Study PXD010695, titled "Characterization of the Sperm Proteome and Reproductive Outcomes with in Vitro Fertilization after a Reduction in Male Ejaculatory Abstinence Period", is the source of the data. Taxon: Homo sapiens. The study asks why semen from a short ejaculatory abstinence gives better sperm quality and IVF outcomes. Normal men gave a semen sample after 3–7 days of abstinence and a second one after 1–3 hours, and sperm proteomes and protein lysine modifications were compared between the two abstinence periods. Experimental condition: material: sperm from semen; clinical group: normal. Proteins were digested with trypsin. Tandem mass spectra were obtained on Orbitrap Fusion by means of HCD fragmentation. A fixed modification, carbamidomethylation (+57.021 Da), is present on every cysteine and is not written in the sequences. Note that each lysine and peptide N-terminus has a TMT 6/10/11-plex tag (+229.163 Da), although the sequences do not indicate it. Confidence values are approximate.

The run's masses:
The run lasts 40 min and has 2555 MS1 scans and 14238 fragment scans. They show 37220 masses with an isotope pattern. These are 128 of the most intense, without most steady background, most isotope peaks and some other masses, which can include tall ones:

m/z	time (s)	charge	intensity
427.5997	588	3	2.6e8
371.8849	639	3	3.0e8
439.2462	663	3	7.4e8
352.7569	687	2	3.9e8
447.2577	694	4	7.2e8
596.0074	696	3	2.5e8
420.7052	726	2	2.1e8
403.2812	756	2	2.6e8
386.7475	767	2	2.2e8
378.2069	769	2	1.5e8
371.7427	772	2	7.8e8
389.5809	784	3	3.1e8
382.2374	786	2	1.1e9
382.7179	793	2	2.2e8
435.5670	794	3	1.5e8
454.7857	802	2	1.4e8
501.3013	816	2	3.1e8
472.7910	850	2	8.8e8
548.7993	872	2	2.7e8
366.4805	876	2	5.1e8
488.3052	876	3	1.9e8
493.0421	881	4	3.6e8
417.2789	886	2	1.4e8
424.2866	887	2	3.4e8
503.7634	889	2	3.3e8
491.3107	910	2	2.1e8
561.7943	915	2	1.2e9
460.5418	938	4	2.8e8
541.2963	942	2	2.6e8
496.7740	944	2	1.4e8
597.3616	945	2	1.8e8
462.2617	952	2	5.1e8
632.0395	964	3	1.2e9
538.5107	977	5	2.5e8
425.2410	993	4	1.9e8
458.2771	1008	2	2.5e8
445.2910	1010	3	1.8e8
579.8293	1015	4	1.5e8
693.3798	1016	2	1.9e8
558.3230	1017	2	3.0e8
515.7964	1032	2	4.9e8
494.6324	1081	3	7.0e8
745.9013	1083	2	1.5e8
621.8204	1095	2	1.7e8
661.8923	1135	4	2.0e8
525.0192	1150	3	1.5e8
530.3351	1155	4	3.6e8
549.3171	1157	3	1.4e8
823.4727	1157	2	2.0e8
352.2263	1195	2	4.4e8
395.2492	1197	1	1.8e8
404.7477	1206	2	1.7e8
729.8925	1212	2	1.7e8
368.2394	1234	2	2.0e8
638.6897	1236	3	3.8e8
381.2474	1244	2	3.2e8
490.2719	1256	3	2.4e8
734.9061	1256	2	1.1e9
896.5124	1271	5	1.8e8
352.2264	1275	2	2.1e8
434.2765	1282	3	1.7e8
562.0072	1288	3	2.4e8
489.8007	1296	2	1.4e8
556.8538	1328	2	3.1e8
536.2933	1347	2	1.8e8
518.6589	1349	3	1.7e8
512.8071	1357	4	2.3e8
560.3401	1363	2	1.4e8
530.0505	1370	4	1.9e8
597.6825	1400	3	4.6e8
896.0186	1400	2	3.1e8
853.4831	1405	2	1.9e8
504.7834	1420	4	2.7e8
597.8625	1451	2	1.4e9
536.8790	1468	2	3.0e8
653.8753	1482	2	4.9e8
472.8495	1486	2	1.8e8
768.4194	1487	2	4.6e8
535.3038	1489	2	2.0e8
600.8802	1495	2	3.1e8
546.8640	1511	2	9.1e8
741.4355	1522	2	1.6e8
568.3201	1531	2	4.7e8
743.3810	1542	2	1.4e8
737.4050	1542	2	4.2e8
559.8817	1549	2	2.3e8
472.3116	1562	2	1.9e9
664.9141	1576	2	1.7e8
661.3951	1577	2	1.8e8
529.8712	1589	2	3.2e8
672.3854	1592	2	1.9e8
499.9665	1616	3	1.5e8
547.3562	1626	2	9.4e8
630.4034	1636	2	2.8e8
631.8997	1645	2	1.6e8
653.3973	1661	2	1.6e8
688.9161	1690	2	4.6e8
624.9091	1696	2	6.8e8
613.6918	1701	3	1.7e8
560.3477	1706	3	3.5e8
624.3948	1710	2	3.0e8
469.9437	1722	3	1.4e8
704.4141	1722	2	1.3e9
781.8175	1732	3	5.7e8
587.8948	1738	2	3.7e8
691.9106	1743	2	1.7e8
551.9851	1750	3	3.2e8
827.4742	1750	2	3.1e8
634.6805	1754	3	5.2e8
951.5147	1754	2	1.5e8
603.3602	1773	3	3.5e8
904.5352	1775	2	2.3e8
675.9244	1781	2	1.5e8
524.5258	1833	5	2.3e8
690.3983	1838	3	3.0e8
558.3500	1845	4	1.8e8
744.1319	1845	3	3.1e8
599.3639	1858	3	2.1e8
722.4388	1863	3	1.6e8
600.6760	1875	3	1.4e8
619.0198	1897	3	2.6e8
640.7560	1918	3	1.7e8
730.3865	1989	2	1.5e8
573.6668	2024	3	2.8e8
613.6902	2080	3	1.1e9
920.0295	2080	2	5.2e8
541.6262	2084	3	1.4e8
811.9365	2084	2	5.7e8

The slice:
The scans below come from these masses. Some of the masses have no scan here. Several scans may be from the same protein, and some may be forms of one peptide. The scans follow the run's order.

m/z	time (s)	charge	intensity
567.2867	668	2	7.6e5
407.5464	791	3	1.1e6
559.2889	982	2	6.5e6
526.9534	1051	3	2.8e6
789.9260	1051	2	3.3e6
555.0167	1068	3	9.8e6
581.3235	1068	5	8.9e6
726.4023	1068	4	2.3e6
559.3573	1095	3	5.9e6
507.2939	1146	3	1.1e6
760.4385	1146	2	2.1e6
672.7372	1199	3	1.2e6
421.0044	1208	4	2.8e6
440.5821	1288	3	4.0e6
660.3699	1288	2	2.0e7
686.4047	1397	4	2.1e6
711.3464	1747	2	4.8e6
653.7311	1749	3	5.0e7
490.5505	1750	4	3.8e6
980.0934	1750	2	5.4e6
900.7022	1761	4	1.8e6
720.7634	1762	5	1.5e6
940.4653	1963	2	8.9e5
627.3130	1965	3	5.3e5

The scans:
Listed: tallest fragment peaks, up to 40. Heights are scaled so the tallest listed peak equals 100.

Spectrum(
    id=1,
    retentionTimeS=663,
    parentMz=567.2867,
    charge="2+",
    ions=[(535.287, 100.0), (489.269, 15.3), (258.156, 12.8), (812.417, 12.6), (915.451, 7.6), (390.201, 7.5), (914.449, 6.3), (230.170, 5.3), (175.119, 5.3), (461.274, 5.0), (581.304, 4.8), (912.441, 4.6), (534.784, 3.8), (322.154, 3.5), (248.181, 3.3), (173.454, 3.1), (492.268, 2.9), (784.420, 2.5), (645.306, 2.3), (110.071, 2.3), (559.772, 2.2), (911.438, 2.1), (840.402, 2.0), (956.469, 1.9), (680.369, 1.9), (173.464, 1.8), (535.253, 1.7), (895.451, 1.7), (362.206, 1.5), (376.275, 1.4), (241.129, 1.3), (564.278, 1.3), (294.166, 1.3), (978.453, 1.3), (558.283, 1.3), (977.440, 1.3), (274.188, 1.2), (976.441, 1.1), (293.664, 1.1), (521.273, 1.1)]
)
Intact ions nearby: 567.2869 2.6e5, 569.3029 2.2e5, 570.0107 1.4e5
Peptide matches:
#1 CVPPEM(ox)R (confidence 98%)
From: Sperm equatorial segment protein 1 (SPESP1, Q6UW49)
Annotated peaks: 175.12 is y1, 230.17 is cleaved tag, 258.16 is y2-CH4SO, 322.15 is y2, 362.21 is a1, 390.20 is b1, 461.27 is a2, 489.27 is b2, 535.29 is precursor-CH4SO^2, 558.28 is precursor-H2O^2, 581.30 is y5-CH4SO, 645.31 is y5, 680.37 is y6-CH4SO, 784.42 is a5, 812.42 is b5, 895.45 is b6-CH4SO

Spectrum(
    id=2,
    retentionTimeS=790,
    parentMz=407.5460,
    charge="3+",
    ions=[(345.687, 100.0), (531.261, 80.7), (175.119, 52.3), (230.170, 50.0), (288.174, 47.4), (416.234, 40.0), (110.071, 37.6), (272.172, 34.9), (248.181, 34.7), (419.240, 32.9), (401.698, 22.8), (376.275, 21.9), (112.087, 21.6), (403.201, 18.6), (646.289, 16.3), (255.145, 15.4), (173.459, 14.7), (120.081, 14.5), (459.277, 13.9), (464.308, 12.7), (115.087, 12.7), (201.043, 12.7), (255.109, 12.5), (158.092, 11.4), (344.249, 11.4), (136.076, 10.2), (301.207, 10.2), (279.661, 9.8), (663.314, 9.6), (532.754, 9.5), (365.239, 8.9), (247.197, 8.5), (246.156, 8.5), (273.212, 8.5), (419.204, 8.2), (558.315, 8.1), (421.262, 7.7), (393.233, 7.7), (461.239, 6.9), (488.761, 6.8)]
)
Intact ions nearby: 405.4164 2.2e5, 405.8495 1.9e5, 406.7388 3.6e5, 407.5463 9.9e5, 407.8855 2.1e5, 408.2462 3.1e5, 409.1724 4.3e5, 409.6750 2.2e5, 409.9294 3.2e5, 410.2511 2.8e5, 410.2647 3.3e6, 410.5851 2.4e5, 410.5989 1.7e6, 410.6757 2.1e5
Peptide matches:
#1 ADDDRFPR (confidence 99%)
From: Eukaryotic translation initiation factor 3 subunit A (EIF3A, Q14152)
Annotated peaks: 112.09 is immonium R-NH3, 120.08 is immonium F, 158.09 is y1-NH3, 175.12 is y1, 230.17 is cleaved tag, 255.15 is y2-NH3, 272.17 is y2, 273.21 is a1, 279.66 is y4-NH3^2, 288.17 is y4^2, 301.21 is b1, 345.69 is y5^2, 401.70 is b5^2, 403.20 is y6^2, 416.23 is b2, 419.20 is internal DRF, 419.24 is y3, 531.26 is b3, 558.32 is y4-NH3, 646.29 is b4

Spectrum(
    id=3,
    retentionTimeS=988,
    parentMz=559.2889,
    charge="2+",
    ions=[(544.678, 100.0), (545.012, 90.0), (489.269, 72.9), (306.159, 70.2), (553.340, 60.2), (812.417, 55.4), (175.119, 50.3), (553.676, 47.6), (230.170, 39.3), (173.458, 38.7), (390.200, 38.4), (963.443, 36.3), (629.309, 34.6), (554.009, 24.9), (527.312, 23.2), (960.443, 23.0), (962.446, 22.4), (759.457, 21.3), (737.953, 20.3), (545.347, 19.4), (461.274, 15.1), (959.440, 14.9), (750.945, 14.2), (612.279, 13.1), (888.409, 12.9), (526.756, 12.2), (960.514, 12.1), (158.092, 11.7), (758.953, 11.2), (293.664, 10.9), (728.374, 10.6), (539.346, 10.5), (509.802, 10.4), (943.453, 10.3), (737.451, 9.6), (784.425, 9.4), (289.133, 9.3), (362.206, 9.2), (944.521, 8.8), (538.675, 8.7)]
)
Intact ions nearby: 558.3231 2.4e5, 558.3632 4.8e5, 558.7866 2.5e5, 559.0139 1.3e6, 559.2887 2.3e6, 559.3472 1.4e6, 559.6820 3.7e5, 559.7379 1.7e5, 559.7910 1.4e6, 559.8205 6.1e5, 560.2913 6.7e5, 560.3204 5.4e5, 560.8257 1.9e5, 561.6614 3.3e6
Relative to scan 1, this peptide measures about 16.00 Da lighter. The peaks in common include that scan's b1, b2, b5 and y1. Shifted by that mass: scan 1's y2 to 306.16, y5 to 629.31.
Peptide matches:
#1 CVPPEMR (confidence 90%)
From: Sperm equatorial segment protein 1 (SPESP1, Q6UW49)
Annotated peaks: 158.09 is y1-NH3, 175.12 is y1, 230.17 is cleaved tag, 289.13 is y2-NH3, 306.16 is y2, 362.21 is a1, 390.20 is b1, 461.27 is a2, 489.27 is b2, 612.28 is y5-NH3, 629.31 is y5, 728.37 is y6, 784.43 is a5, 812.42 is b5, 943.45 is b6

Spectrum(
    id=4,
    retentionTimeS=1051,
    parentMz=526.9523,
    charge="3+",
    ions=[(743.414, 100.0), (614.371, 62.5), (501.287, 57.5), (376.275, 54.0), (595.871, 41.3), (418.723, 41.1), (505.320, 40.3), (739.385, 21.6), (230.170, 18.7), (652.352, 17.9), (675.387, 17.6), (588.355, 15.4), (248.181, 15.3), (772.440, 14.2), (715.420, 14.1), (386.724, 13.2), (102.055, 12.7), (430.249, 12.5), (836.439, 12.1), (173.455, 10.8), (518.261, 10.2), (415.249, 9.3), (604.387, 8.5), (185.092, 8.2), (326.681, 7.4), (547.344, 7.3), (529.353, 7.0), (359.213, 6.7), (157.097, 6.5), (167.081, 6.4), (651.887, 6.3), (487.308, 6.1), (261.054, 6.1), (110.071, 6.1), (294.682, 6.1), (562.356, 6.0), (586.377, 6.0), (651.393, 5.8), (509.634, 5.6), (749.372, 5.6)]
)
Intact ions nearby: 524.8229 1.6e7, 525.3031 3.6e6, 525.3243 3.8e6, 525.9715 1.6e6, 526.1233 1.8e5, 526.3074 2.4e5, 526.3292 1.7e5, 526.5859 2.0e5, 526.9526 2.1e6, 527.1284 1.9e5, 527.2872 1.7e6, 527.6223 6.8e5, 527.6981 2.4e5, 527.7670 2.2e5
Peptide matches:
#1 EAALEPSM(ox)EK (confidence 99%)
From: Growth hormone-inducible transmembrane protein (GHITM, Q9H3K2)
Annotated peaks: 102.06 is immonium E, 157.10 is internal PS-CO, 167.08 is internal PS-H2O, 185.09 is internal PS, 230.17 is cleaved tag, 294.68 is y3-CH4SO^2, 326.68 is y3^2, 359.21 is b1, 376.28 is y1, 386.72 is y5-CH4SO^2, 418.72 is y5^2, 430.25 is b2, 487.31 is y2-H2O, 501.29 is b3, 505.32 is y2, 586.38 is a4, 588.36 is y3-CH4SO, 614.37 is b4, 652.35 is y3, 675.39 is y4-CH4SO, 715.42 is a5, 739.39 is y4, 743.41 is b5, 772.44 is y5-CH4SO, 836.44 is y5

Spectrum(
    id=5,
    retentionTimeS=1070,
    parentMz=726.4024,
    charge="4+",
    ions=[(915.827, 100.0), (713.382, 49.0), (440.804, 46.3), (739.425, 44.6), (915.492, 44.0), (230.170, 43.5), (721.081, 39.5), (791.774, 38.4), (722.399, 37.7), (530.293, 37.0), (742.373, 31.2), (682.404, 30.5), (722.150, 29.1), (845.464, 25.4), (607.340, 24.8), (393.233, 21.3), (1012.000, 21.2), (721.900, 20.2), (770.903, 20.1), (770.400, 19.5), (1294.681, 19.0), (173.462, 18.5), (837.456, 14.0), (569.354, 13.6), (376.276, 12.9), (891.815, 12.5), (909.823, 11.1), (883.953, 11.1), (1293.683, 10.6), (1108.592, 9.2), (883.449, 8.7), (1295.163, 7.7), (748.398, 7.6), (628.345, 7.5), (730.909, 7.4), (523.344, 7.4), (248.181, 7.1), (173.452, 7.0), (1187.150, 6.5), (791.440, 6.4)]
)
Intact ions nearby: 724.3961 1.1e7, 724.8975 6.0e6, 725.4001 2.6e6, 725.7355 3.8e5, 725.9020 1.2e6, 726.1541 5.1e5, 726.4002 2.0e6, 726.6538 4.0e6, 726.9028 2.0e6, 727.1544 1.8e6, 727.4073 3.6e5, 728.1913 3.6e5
Peptide matches:
#1 YHPDKNPDNPEAADKFK (confidence 99%)
From: DnaJ homolog subfamily C member 5 (DNAJC5, Q9H3Z4)
Annotated peaks: 230.17 is cleaved tag, 376.28 is y1, 393.23 is b1, 440.80 is y3^2, 523.34 is y2, 530.29 is b2, 569.35 is y6^2, 607.34 is b6^2, 628.35 is y16^4, 682.40 is y8^2, 713.38 is b8^2, 721.08 is y13^3, 721.90 is precursor-H2O^4, 722.15 is precursor-NH3^4, 722.40 is precursor-NH3^4 13C, 730.91 is y9-NH3^2, 739.43 is y9^2, 742.37 is b4, 770.40 is b9^2, 770.90 is b9^2 13C, 791.77 is y15^3, 837.46 is y16^3, 845.46 is y11^2, 883.45 is b11^2, 883.95 is b11^2 13C, 1012.00 is b14^2, 1187.15 is y15^2

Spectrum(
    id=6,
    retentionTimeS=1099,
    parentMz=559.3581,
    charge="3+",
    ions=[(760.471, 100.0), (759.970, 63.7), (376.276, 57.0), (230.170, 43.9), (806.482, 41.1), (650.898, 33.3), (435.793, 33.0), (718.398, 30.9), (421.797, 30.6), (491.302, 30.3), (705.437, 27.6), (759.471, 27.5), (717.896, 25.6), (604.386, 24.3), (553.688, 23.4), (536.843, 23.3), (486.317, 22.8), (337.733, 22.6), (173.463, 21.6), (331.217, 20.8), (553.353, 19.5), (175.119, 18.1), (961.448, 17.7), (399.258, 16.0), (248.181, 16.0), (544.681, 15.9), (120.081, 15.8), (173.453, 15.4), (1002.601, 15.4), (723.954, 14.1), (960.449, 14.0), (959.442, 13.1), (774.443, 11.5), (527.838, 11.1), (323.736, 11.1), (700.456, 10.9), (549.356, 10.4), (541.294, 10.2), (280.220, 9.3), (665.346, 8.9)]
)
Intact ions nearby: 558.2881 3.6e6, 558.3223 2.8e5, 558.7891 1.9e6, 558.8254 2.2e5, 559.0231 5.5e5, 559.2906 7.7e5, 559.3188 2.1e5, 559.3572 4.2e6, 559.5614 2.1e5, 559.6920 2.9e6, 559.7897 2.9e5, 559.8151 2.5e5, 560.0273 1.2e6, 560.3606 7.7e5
Peptide matches:
#1 KSPVTTLDK (confidence 99%)
From: Sperm equatorial segment protein 1 (SPESP1, Q6UW49)
Annotated peaks: 230.17 is cleaved tag, 337.73 is b2^2, 376.28 is y1, 435.79 is b4^2, 486.32 is b5^2, 491.30 is y2, 527.84 is b6-H2O^2, 536.84 is b6^2, 553.35 is precursor-H2O^3, 553.69 is precursor-H2O^3 13C, 604.39 is y3, 650.90 is b8^2, 705.44 is y4, 806.48 is y5, 1002.60 is y7

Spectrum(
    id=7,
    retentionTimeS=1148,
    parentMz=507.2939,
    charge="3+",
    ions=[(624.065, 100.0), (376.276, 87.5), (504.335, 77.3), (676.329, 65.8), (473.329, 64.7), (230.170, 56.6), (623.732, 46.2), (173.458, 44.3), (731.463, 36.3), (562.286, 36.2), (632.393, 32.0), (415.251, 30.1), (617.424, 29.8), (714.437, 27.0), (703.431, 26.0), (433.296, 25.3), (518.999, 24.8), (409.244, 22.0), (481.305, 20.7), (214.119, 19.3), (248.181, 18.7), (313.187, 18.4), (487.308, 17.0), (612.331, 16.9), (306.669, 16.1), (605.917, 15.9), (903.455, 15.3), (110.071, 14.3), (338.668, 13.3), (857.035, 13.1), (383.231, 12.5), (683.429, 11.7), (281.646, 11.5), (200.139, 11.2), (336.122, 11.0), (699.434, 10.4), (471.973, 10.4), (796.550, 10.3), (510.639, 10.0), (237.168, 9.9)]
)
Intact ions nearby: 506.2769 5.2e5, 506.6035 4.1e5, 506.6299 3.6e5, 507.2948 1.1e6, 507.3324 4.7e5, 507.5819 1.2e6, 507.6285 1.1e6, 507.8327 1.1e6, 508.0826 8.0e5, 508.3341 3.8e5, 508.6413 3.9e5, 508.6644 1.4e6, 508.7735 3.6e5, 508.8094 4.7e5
Peptide matches:
#1 NAM(ox)NLNLQK (confidence 99%)
From: Ciliary microtubule inner protein 4 (CIMIP4, O43247)
Annotated peaks: 230.17 is cleaved tag, 376.28 is y1, 415.25 is b2, 487.31 is y2-NH3, 504.34 is y2, 562.29 is b3, 612.33 is b4-CH4SO, 617.42 is y3, 676.33 is b4, 714.44 is y4-NH3, 731.46 is y4, 903.46 is b6

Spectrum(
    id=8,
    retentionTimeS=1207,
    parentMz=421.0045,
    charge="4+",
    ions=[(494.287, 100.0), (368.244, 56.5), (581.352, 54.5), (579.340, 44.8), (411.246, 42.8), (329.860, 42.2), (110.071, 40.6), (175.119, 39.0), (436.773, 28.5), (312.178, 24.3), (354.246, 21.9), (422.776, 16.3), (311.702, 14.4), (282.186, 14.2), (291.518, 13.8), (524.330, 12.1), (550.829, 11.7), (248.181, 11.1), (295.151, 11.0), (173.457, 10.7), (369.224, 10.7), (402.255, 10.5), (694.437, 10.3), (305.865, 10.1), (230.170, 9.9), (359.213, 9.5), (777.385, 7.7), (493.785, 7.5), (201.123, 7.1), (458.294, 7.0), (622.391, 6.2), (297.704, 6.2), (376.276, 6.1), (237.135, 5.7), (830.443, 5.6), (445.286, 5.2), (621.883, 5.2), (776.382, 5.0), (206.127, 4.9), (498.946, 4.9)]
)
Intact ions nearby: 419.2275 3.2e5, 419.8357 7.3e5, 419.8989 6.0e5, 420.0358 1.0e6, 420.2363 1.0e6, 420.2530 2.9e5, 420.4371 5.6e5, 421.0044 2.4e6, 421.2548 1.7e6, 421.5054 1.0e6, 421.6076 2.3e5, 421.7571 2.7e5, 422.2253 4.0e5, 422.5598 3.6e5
Peptide matches: no confident match

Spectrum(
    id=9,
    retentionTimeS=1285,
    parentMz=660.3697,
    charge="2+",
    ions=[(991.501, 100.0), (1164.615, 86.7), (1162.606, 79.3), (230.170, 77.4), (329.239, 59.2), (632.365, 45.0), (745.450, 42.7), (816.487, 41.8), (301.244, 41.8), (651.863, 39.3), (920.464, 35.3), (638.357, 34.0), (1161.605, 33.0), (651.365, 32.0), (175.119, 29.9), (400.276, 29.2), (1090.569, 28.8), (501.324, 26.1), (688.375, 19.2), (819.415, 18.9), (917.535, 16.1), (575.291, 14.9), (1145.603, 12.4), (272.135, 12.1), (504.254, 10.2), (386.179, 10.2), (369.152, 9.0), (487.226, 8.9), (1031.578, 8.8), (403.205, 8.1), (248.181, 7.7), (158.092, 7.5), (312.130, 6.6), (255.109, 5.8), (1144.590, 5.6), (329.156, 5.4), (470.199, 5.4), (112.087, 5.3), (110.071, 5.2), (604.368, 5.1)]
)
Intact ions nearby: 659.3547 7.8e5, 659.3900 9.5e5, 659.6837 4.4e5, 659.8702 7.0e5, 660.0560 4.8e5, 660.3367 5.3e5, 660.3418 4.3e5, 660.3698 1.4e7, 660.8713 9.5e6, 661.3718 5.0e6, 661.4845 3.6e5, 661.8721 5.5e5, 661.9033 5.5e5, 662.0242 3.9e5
Peptide matches:
#1 VATMLATGGNR (confidence 99%)
From: Growth hormone-inducible transmembrane protein (GHITM, Q9H3K2)
Annotated peaks: 112.09 is immonium R-NH3, 158.09 is y1-NH3, 175.12 is y1, 230.17 is cleaved tag, 272.14 is y2-NH3, 301.24 is a1, 329.16 is y3-NH3, 329.24 is b1, 386.18 is y4-NH3, 400.28 is b2, 403.21 is y4, 487.23 is y5-NH3, 501.32 is b3, 504.25 is y5, 575.29 is y6, 604.37 is a4, 632.37 is b4, 651.37 is precursor-H2O^2, 651.86 is precursor-NH3^2, 688.38 is y7, 745.45 is b5, 816.49 is b6, 819.42 is y8, 917.54 is b7, 920.46 is y9, 991.50 is y10, 1031.58 is b9

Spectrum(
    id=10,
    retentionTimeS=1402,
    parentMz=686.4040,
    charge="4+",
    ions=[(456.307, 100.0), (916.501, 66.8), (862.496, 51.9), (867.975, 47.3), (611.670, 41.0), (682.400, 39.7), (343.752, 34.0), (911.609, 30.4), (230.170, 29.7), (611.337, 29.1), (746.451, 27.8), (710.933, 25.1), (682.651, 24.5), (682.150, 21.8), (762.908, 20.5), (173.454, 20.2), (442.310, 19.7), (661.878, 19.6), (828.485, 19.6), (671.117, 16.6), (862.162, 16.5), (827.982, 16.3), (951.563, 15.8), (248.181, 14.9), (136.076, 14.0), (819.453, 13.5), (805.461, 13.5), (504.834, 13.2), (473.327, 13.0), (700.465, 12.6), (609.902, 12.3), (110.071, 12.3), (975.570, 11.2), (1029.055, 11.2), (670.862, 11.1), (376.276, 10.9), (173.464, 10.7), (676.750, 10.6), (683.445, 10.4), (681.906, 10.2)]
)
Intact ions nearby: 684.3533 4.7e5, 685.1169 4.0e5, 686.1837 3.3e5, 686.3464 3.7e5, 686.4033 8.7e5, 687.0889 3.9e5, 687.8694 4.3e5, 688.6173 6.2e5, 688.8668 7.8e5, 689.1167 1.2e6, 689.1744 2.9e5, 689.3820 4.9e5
Peptide matches:
#1 VKPQPPLSDAYLSGMPAKR (confidence 99%)
From: Large proline-rich protein BAG6 (BAG6, P46379)
Annotated peaks: 136.08 is immonium Y, 230.17 is cleaved tag, 343.75 is b2^2, 456.31 is b4^2, 504.83 is b5^2, 609.90 is b7^2, 611.34 is y15^3, 611.67 is y15^3 13C, 661.88 is y10^2, 681.91 is precursor-H2O^4, 682.15 is precursor-NH3^4, 682.40 is precursor-NH3^4 13C, 682.65 is precursor-NH3^4 13C2, 683.45 is y4-NH3, 700.47 is y4, 710.93 is b9^2, 746.45 is b10^2, 762.91 is y12^2, 805.46 is y18^3, 819.45 is y13^2, 827.98 is b11^2, 828.49 is b11^2 13C, 867.98 is y14^2, 911.61 is b4, 916.50 is y15^2, 975.57 is y7, 1029.06 is y17^2

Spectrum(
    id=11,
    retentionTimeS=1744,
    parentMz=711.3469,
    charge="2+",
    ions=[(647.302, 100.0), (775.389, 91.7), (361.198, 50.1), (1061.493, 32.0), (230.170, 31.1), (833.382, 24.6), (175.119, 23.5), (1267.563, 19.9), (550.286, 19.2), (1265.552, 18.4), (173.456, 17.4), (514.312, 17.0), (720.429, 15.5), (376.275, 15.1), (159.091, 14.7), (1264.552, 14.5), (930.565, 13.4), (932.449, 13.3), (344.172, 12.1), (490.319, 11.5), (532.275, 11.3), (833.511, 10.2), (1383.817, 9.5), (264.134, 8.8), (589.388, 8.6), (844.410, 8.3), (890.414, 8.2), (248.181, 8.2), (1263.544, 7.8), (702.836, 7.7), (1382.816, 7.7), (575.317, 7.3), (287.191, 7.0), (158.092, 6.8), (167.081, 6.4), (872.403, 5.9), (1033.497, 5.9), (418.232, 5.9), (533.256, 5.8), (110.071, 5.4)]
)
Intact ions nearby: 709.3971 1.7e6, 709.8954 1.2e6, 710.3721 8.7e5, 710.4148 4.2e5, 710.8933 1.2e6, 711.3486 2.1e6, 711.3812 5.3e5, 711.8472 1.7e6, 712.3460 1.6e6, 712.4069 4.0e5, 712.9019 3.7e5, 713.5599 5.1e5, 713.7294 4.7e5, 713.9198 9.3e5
Peptide matches:
#1 GMNN(deam)WVEWR (confidence 98%)
From: Lysozyme-like protein 6 (LYZL6, O75951)
Annotated peaks: 158.09 is y1-NH3, 159.09 is immonium W, 175.12 is y1, 230.17 is cleaved tag, 287.19 is b1, 344.17 is y2-NH3, 361.20 is y2, 418.23 is b2, 532.28 is b3, 647.30 is b4, 702.84 is precursor-NH3^2, 775.39 is y5, 833.38 is b5, 872.40 is y6-H2O, 890.41 is y6, 932.45 is b6, 1033.50 is a7, 1061.49 is b7

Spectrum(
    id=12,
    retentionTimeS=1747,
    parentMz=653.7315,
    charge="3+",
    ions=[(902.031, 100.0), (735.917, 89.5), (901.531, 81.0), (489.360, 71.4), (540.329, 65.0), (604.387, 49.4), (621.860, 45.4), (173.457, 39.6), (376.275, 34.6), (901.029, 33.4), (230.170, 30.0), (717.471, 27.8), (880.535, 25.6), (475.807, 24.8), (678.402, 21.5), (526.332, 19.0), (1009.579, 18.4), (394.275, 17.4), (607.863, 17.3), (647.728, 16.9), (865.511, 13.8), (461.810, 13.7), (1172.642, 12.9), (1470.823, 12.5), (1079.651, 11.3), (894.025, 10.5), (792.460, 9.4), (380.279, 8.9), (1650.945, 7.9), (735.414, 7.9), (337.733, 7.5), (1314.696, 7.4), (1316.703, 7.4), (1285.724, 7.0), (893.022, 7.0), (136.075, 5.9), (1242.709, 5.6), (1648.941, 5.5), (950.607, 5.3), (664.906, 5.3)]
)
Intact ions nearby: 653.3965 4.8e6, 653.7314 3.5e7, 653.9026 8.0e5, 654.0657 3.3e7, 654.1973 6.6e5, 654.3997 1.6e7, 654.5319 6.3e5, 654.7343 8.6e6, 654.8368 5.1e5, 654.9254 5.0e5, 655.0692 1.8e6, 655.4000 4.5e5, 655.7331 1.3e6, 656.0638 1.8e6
Peptide matches:
#1 SKLYEYLDIK (confidence 99%)
From: Sperm equatorial segment protein 1 (SPESP1, Q6UW49)
Annotated peaks: 136.08 is immonium Y, 230.17 is cleaved tag, 337.73 is b2^2, 376.28 is y1, 394.28 is b3^2, 475.81 is b4^2, 489.36 is y2, 540.33 is b5^2, 604.39 is y3, 621.86 is b6^2, 647.73 is precursor-H2O^3, 678.40 is b7^2, 717.47 is y4, 735.92 is b8^2, 792.46 is b9^2, 880.54 is y5, 950.61 is b4, 1009.58 is y6, 1079.65 is b5, 1172.64 is y7, 1242.71 is b6, 1285.72 is y8, 1470.82 is b8

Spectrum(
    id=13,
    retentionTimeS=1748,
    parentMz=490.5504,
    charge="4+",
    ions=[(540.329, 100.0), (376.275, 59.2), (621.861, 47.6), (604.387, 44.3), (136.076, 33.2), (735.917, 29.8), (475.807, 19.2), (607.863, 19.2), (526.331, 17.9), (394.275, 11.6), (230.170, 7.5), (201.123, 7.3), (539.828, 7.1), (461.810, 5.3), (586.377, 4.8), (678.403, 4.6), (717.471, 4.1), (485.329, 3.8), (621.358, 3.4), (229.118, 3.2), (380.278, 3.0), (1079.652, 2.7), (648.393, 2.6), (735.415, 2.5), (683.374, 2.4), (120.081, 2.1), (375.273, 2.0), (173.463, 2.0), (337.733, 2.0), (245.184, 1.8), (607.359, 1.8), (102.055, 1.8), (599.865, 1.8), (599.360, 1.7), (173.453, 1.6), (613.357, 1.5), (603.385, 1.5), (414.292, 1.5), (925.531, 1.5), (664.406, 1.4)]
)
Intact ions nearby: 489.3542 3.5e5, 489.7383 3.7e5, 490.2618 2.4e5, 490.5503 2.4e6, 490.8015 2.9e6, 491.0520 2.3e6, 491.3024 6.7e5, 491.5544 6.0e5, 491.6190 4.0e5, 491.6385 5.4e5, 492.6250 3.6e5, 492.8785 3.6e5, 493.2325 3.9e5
The same neutral mass as scan 12, at another charge and at about the same time. The peaks in common include that scan's b5, b5^2, b6^2, b7^2, b8^2, y1, y3 and y4.
Peptide matches:
#1 SKLYEYLDIK (confidence 99%)
From: Sperm equatorial segment protein 1 (SPESP1, Q6UW49)
Annotated peaks: 102.06 is immonium E, 136.08 is immonium Y, 201.12 is internal LD-CO, 229.12 is internal LD, 230.17 is cleaved tag, 245.18 is y2^2, 337.73 is b2^2, 376.28 is y1, 394.28 is b3^2, 475.81 is b4^2, 540.33 is b5^2, 586.38 is y3-H2O, 604.39 is y3, 621.86 is b6^2, 678.40 is b7^2, 717.47 is y4, 735.92 is b8^2, 1079.65 is b5

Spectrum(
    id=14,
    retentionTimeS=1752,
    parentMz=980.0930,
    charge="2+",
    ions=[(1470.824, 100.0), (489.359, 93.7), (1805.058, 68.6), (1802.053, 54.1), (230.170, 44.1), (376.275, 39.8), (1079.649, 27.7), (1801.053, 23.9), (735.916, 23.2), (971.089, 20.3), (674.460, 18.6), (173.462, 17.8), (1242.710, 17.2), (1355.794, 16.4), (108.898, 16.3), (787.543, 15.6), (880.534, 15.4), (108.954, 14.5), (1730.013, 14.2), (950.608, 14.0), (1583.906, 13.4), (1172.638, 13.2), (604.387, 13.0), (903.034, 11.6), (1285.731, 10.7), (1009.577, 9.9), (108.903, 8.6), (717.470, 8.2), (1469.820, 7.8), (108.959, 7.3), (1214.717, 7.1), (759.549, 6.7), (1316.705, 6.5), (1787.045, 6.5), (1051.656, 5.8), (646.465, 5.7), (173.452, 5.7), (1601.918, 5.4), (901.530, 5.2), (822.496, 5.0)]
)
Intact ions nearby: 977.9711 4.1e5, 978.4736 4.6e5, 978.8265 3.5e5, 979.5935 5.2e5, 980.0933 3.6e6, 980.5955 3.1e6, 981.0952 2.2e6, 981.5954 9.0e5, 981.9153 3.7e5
The same neutral mass as scan 13, in a different charge state and at about the same time. Recurring here: that scan's b5, b8^2, y1, y3 and y4.
Peptide matches:
#1 SKLYEYLDIK (confidence 99%)
From: Sperm equatorial segment protein 1 (SPESP1, Q6UW49)
Annotated peaks: 230.17 is cleaved tag, 376.28 is y1, 489.36 is y2, 604.39 is y3, 646.47 is a2, 674.46 is b2, 717.47 is y4, 735.92 is b8^2, 759.55 is a3, 787.54 is b3, 880.53 is y5, 950.61 is b4, 971.09 is precursor-H2O^2, 1009.58 is y6, 1051.66 is a5, 1079.65 is b5, 1172.64 is y7, 1214.72 is a6, 1242.71 is b6, 1285.73 is y8, 1355.79 is b7, 1470.82 is b8, 1583.91 is b9

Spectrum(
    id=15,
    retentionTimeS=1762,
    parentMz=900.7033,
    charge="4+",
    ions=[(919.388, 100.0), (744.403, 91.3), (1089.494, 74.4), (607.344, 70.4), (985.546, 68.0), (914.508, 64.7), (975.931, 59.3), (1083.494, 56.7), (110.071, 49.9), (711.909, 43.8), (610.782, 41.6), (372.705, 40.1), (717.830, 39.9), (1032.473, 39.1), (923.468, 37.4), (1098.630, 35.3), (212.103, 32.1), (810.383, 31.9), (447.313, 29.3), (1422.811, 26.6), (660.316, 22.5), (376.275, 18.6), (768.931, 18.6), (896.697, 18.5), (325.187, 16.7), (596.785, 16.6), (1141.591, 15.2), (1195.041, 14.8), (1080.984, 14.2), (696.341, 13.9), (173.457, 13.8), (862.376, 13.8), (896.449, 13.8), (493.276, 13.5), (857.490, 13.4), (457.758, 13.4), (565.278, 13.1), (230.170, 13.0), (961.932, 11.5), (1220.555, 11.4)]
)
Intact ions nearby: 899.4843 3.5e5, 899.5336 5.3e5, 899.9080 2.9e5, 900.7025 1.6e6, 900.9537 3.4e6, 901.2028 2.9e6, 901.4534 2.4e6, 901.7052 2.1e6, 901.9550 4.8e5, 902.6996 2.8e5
Peptide matches:
#1 SYSENLCHVDCQDLLNPNLLAGIHCAK (confidence 99%)
From: Lysozyme-like protein 6 (LYZL6, O75951)
Annotated peaks: 110.07 is immonium H, 212.10 is internal NP, 230.17 is cleaved tag, 325.19 is internal LNP, 372.71 is y4^2, 376.28 is y1, 447.31 is y2, 457.76 is y6^2, 493.28 is y7^2, 607.34 is y3, 610.78 is b8^2, 660.32 is b9^2, 696.34 is b4, 711.91 is y11^2, 717.83 is b10^2, 744.40 is y4, 768.93 is y12^2, 810.38 is b5, 857.49 is y5, 896.45 is precursor-NH3^4, 896.70 is precursor-NH3^4 13C, 914.51 is y6, 919.39 is b13^2, 923.47 is b6, 975.93 is b14^2, 985.55 is y7, 1032.47 is b15^2, 1080.98 is b16-NH3^2, 1083.49 is b7, 1089.49 is b16^2, 1098.63 is y8, 1195.04 is b18^2, 1220.56 is b8, 1422.81 is y11

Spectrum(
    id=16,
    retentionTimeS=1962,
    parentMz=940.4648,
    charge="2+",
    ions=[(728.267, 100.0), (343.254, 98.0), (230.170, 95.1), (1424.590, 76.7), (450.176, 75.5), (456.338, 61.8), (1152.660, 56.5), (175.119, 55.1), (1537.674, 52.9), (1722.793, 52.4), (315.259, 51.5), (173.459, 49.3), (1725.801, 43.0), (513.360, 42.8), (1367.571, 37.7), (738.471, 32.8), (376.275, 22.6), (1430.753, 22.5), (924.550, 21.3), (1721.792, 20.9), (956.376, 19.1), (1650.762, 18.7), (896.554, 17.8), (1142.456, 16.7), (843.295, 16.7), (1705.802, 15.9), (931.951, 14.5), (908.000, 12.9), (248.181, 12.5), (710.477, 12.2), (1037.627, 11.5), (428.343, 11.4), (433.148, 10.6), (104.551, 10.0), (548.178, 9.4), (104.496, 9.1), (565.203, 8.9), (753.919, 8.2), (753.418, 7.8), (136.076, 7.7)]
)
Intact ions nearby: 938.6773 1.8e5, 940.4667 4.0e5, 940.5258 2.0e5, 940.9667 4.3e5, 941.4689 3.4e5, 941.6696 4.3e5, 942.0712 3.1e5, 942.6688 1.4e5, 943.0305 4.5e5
Peptide matches:
#1 LLGPQWLDYDCDR (confidence 99%)
From: MTOR-associated protein MEAK7 (MEAK7, Q6P9B6)
Annotated peaks: 136.08 is immonium Y, 175.12 is y1, 230.17 is cleaved tag, 315.26 is a1, 343.25 is b1, 428.34 is a2, 433.15 is y3-NH3, 450.18 is y3, 456.34 is b2, 513.36 is b3, 548.18 is y4-NH3, 565.20 is y4, 710.48 is a5, 728.27 is y5, 738.47 is b5, 843.30 is y6, 896.55 is a6, 924.55 is b6, 931.95 is precursor-NH3^2, 956.38 is y7, 1037.63 is b7, 1142.46 is y8, 1152.66 is b8, 1367.57 is y10, 1424.59 is y11, 1430.75 is b10, 1537.67 is y12, 1705.80 is b12

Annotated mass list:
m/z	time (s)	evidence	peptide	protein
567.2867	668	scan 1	CVPPEM(ox)R	SPESP1
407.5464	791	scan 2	ADDDRFPR	EIF3A
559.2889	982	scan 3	CVPPEMR	SPESP1
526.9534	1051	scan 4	EAALEPSM(ox)EK	GHITM
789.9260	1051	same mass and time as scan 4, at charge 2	EAALEPSM(ox)EK	GHITM
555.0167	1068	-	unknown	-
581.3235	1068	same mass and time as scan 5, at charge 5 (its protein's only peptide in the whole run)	YHPDKNPDNPEAADKFK	DNAJC5 (rests on one peptide)
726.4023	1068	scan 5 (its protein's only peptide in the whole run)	YHPDKNPDNPEAADKFK	DNAJC5 (rests on one peptide)
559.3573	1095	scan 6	KSPVTTLDK	SPESP1
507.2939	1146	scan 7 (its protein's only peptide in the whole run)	NAM(ox)NLNLQK	CIMIP4 (rests on one peptide)
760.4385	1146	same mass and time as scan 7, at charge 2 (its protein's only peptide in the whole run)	NAM(ox)NLNLQK	CIMIP4 (rests on one peptide)
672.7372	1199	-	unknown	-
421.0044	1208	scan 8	unknown	-
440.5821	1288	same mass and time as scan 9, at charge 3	VATMLATGGNR	GHITM
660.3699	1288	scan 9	VATMLATGGNR	GHITM
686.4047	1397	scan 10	VKPQPPLSDAYLSGMPAKR	BAG6
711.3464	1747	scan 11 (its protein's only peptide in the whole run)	GMNN(deam)WVEWR	LYZL6 (rests on one peptide)
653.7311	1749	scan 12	SKLYEYLDIK	SPESP1
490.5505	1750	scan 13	SKLYEYLDIK	SPESP1
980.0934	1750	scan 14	SKLYEYLDIK	SPESP1
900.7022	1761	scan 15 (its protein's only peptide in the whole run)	SYSENLCHVDCQDLLNPNLLAGIHCAK	LYZL6 (rests on one peptide)
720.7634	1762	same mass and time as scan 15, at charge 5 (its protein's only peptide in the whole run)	SYSENLCHVDCQDLLNPNLLAGIHCAK	LYZL6 (rests on one peptide)
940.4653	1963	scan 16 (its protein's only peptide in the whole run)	LLGPQWLDYDCDR	MEAK7 (rests on one peptide)
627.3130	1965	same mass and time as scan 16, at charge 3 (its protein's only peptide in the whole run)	LLGPQWLDYDCDR	MEAK7 (rests on one peptide)

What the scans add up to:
- Scans 1, 3, 6, 12, 13 and 14: 3 peptides of Sperm equatorial segment protein 1 (SPESP1, Q6UW49). These scans cover residues 178-186 and 308-324 of its 350 residues.
- Scans 4 and 9: 2 peptides of Growth hormone-inducible transmembrane protein (GHITM, Q9H3K2). These scans cover residues 64-73 and 333-343 of its 345 residues.
- Scans 11 and 15: 2 peptides of Lysozyme-like protein 6 (LYZL6, O75951). These scans cover residues 88-114 and 122-130 of its 148 residues.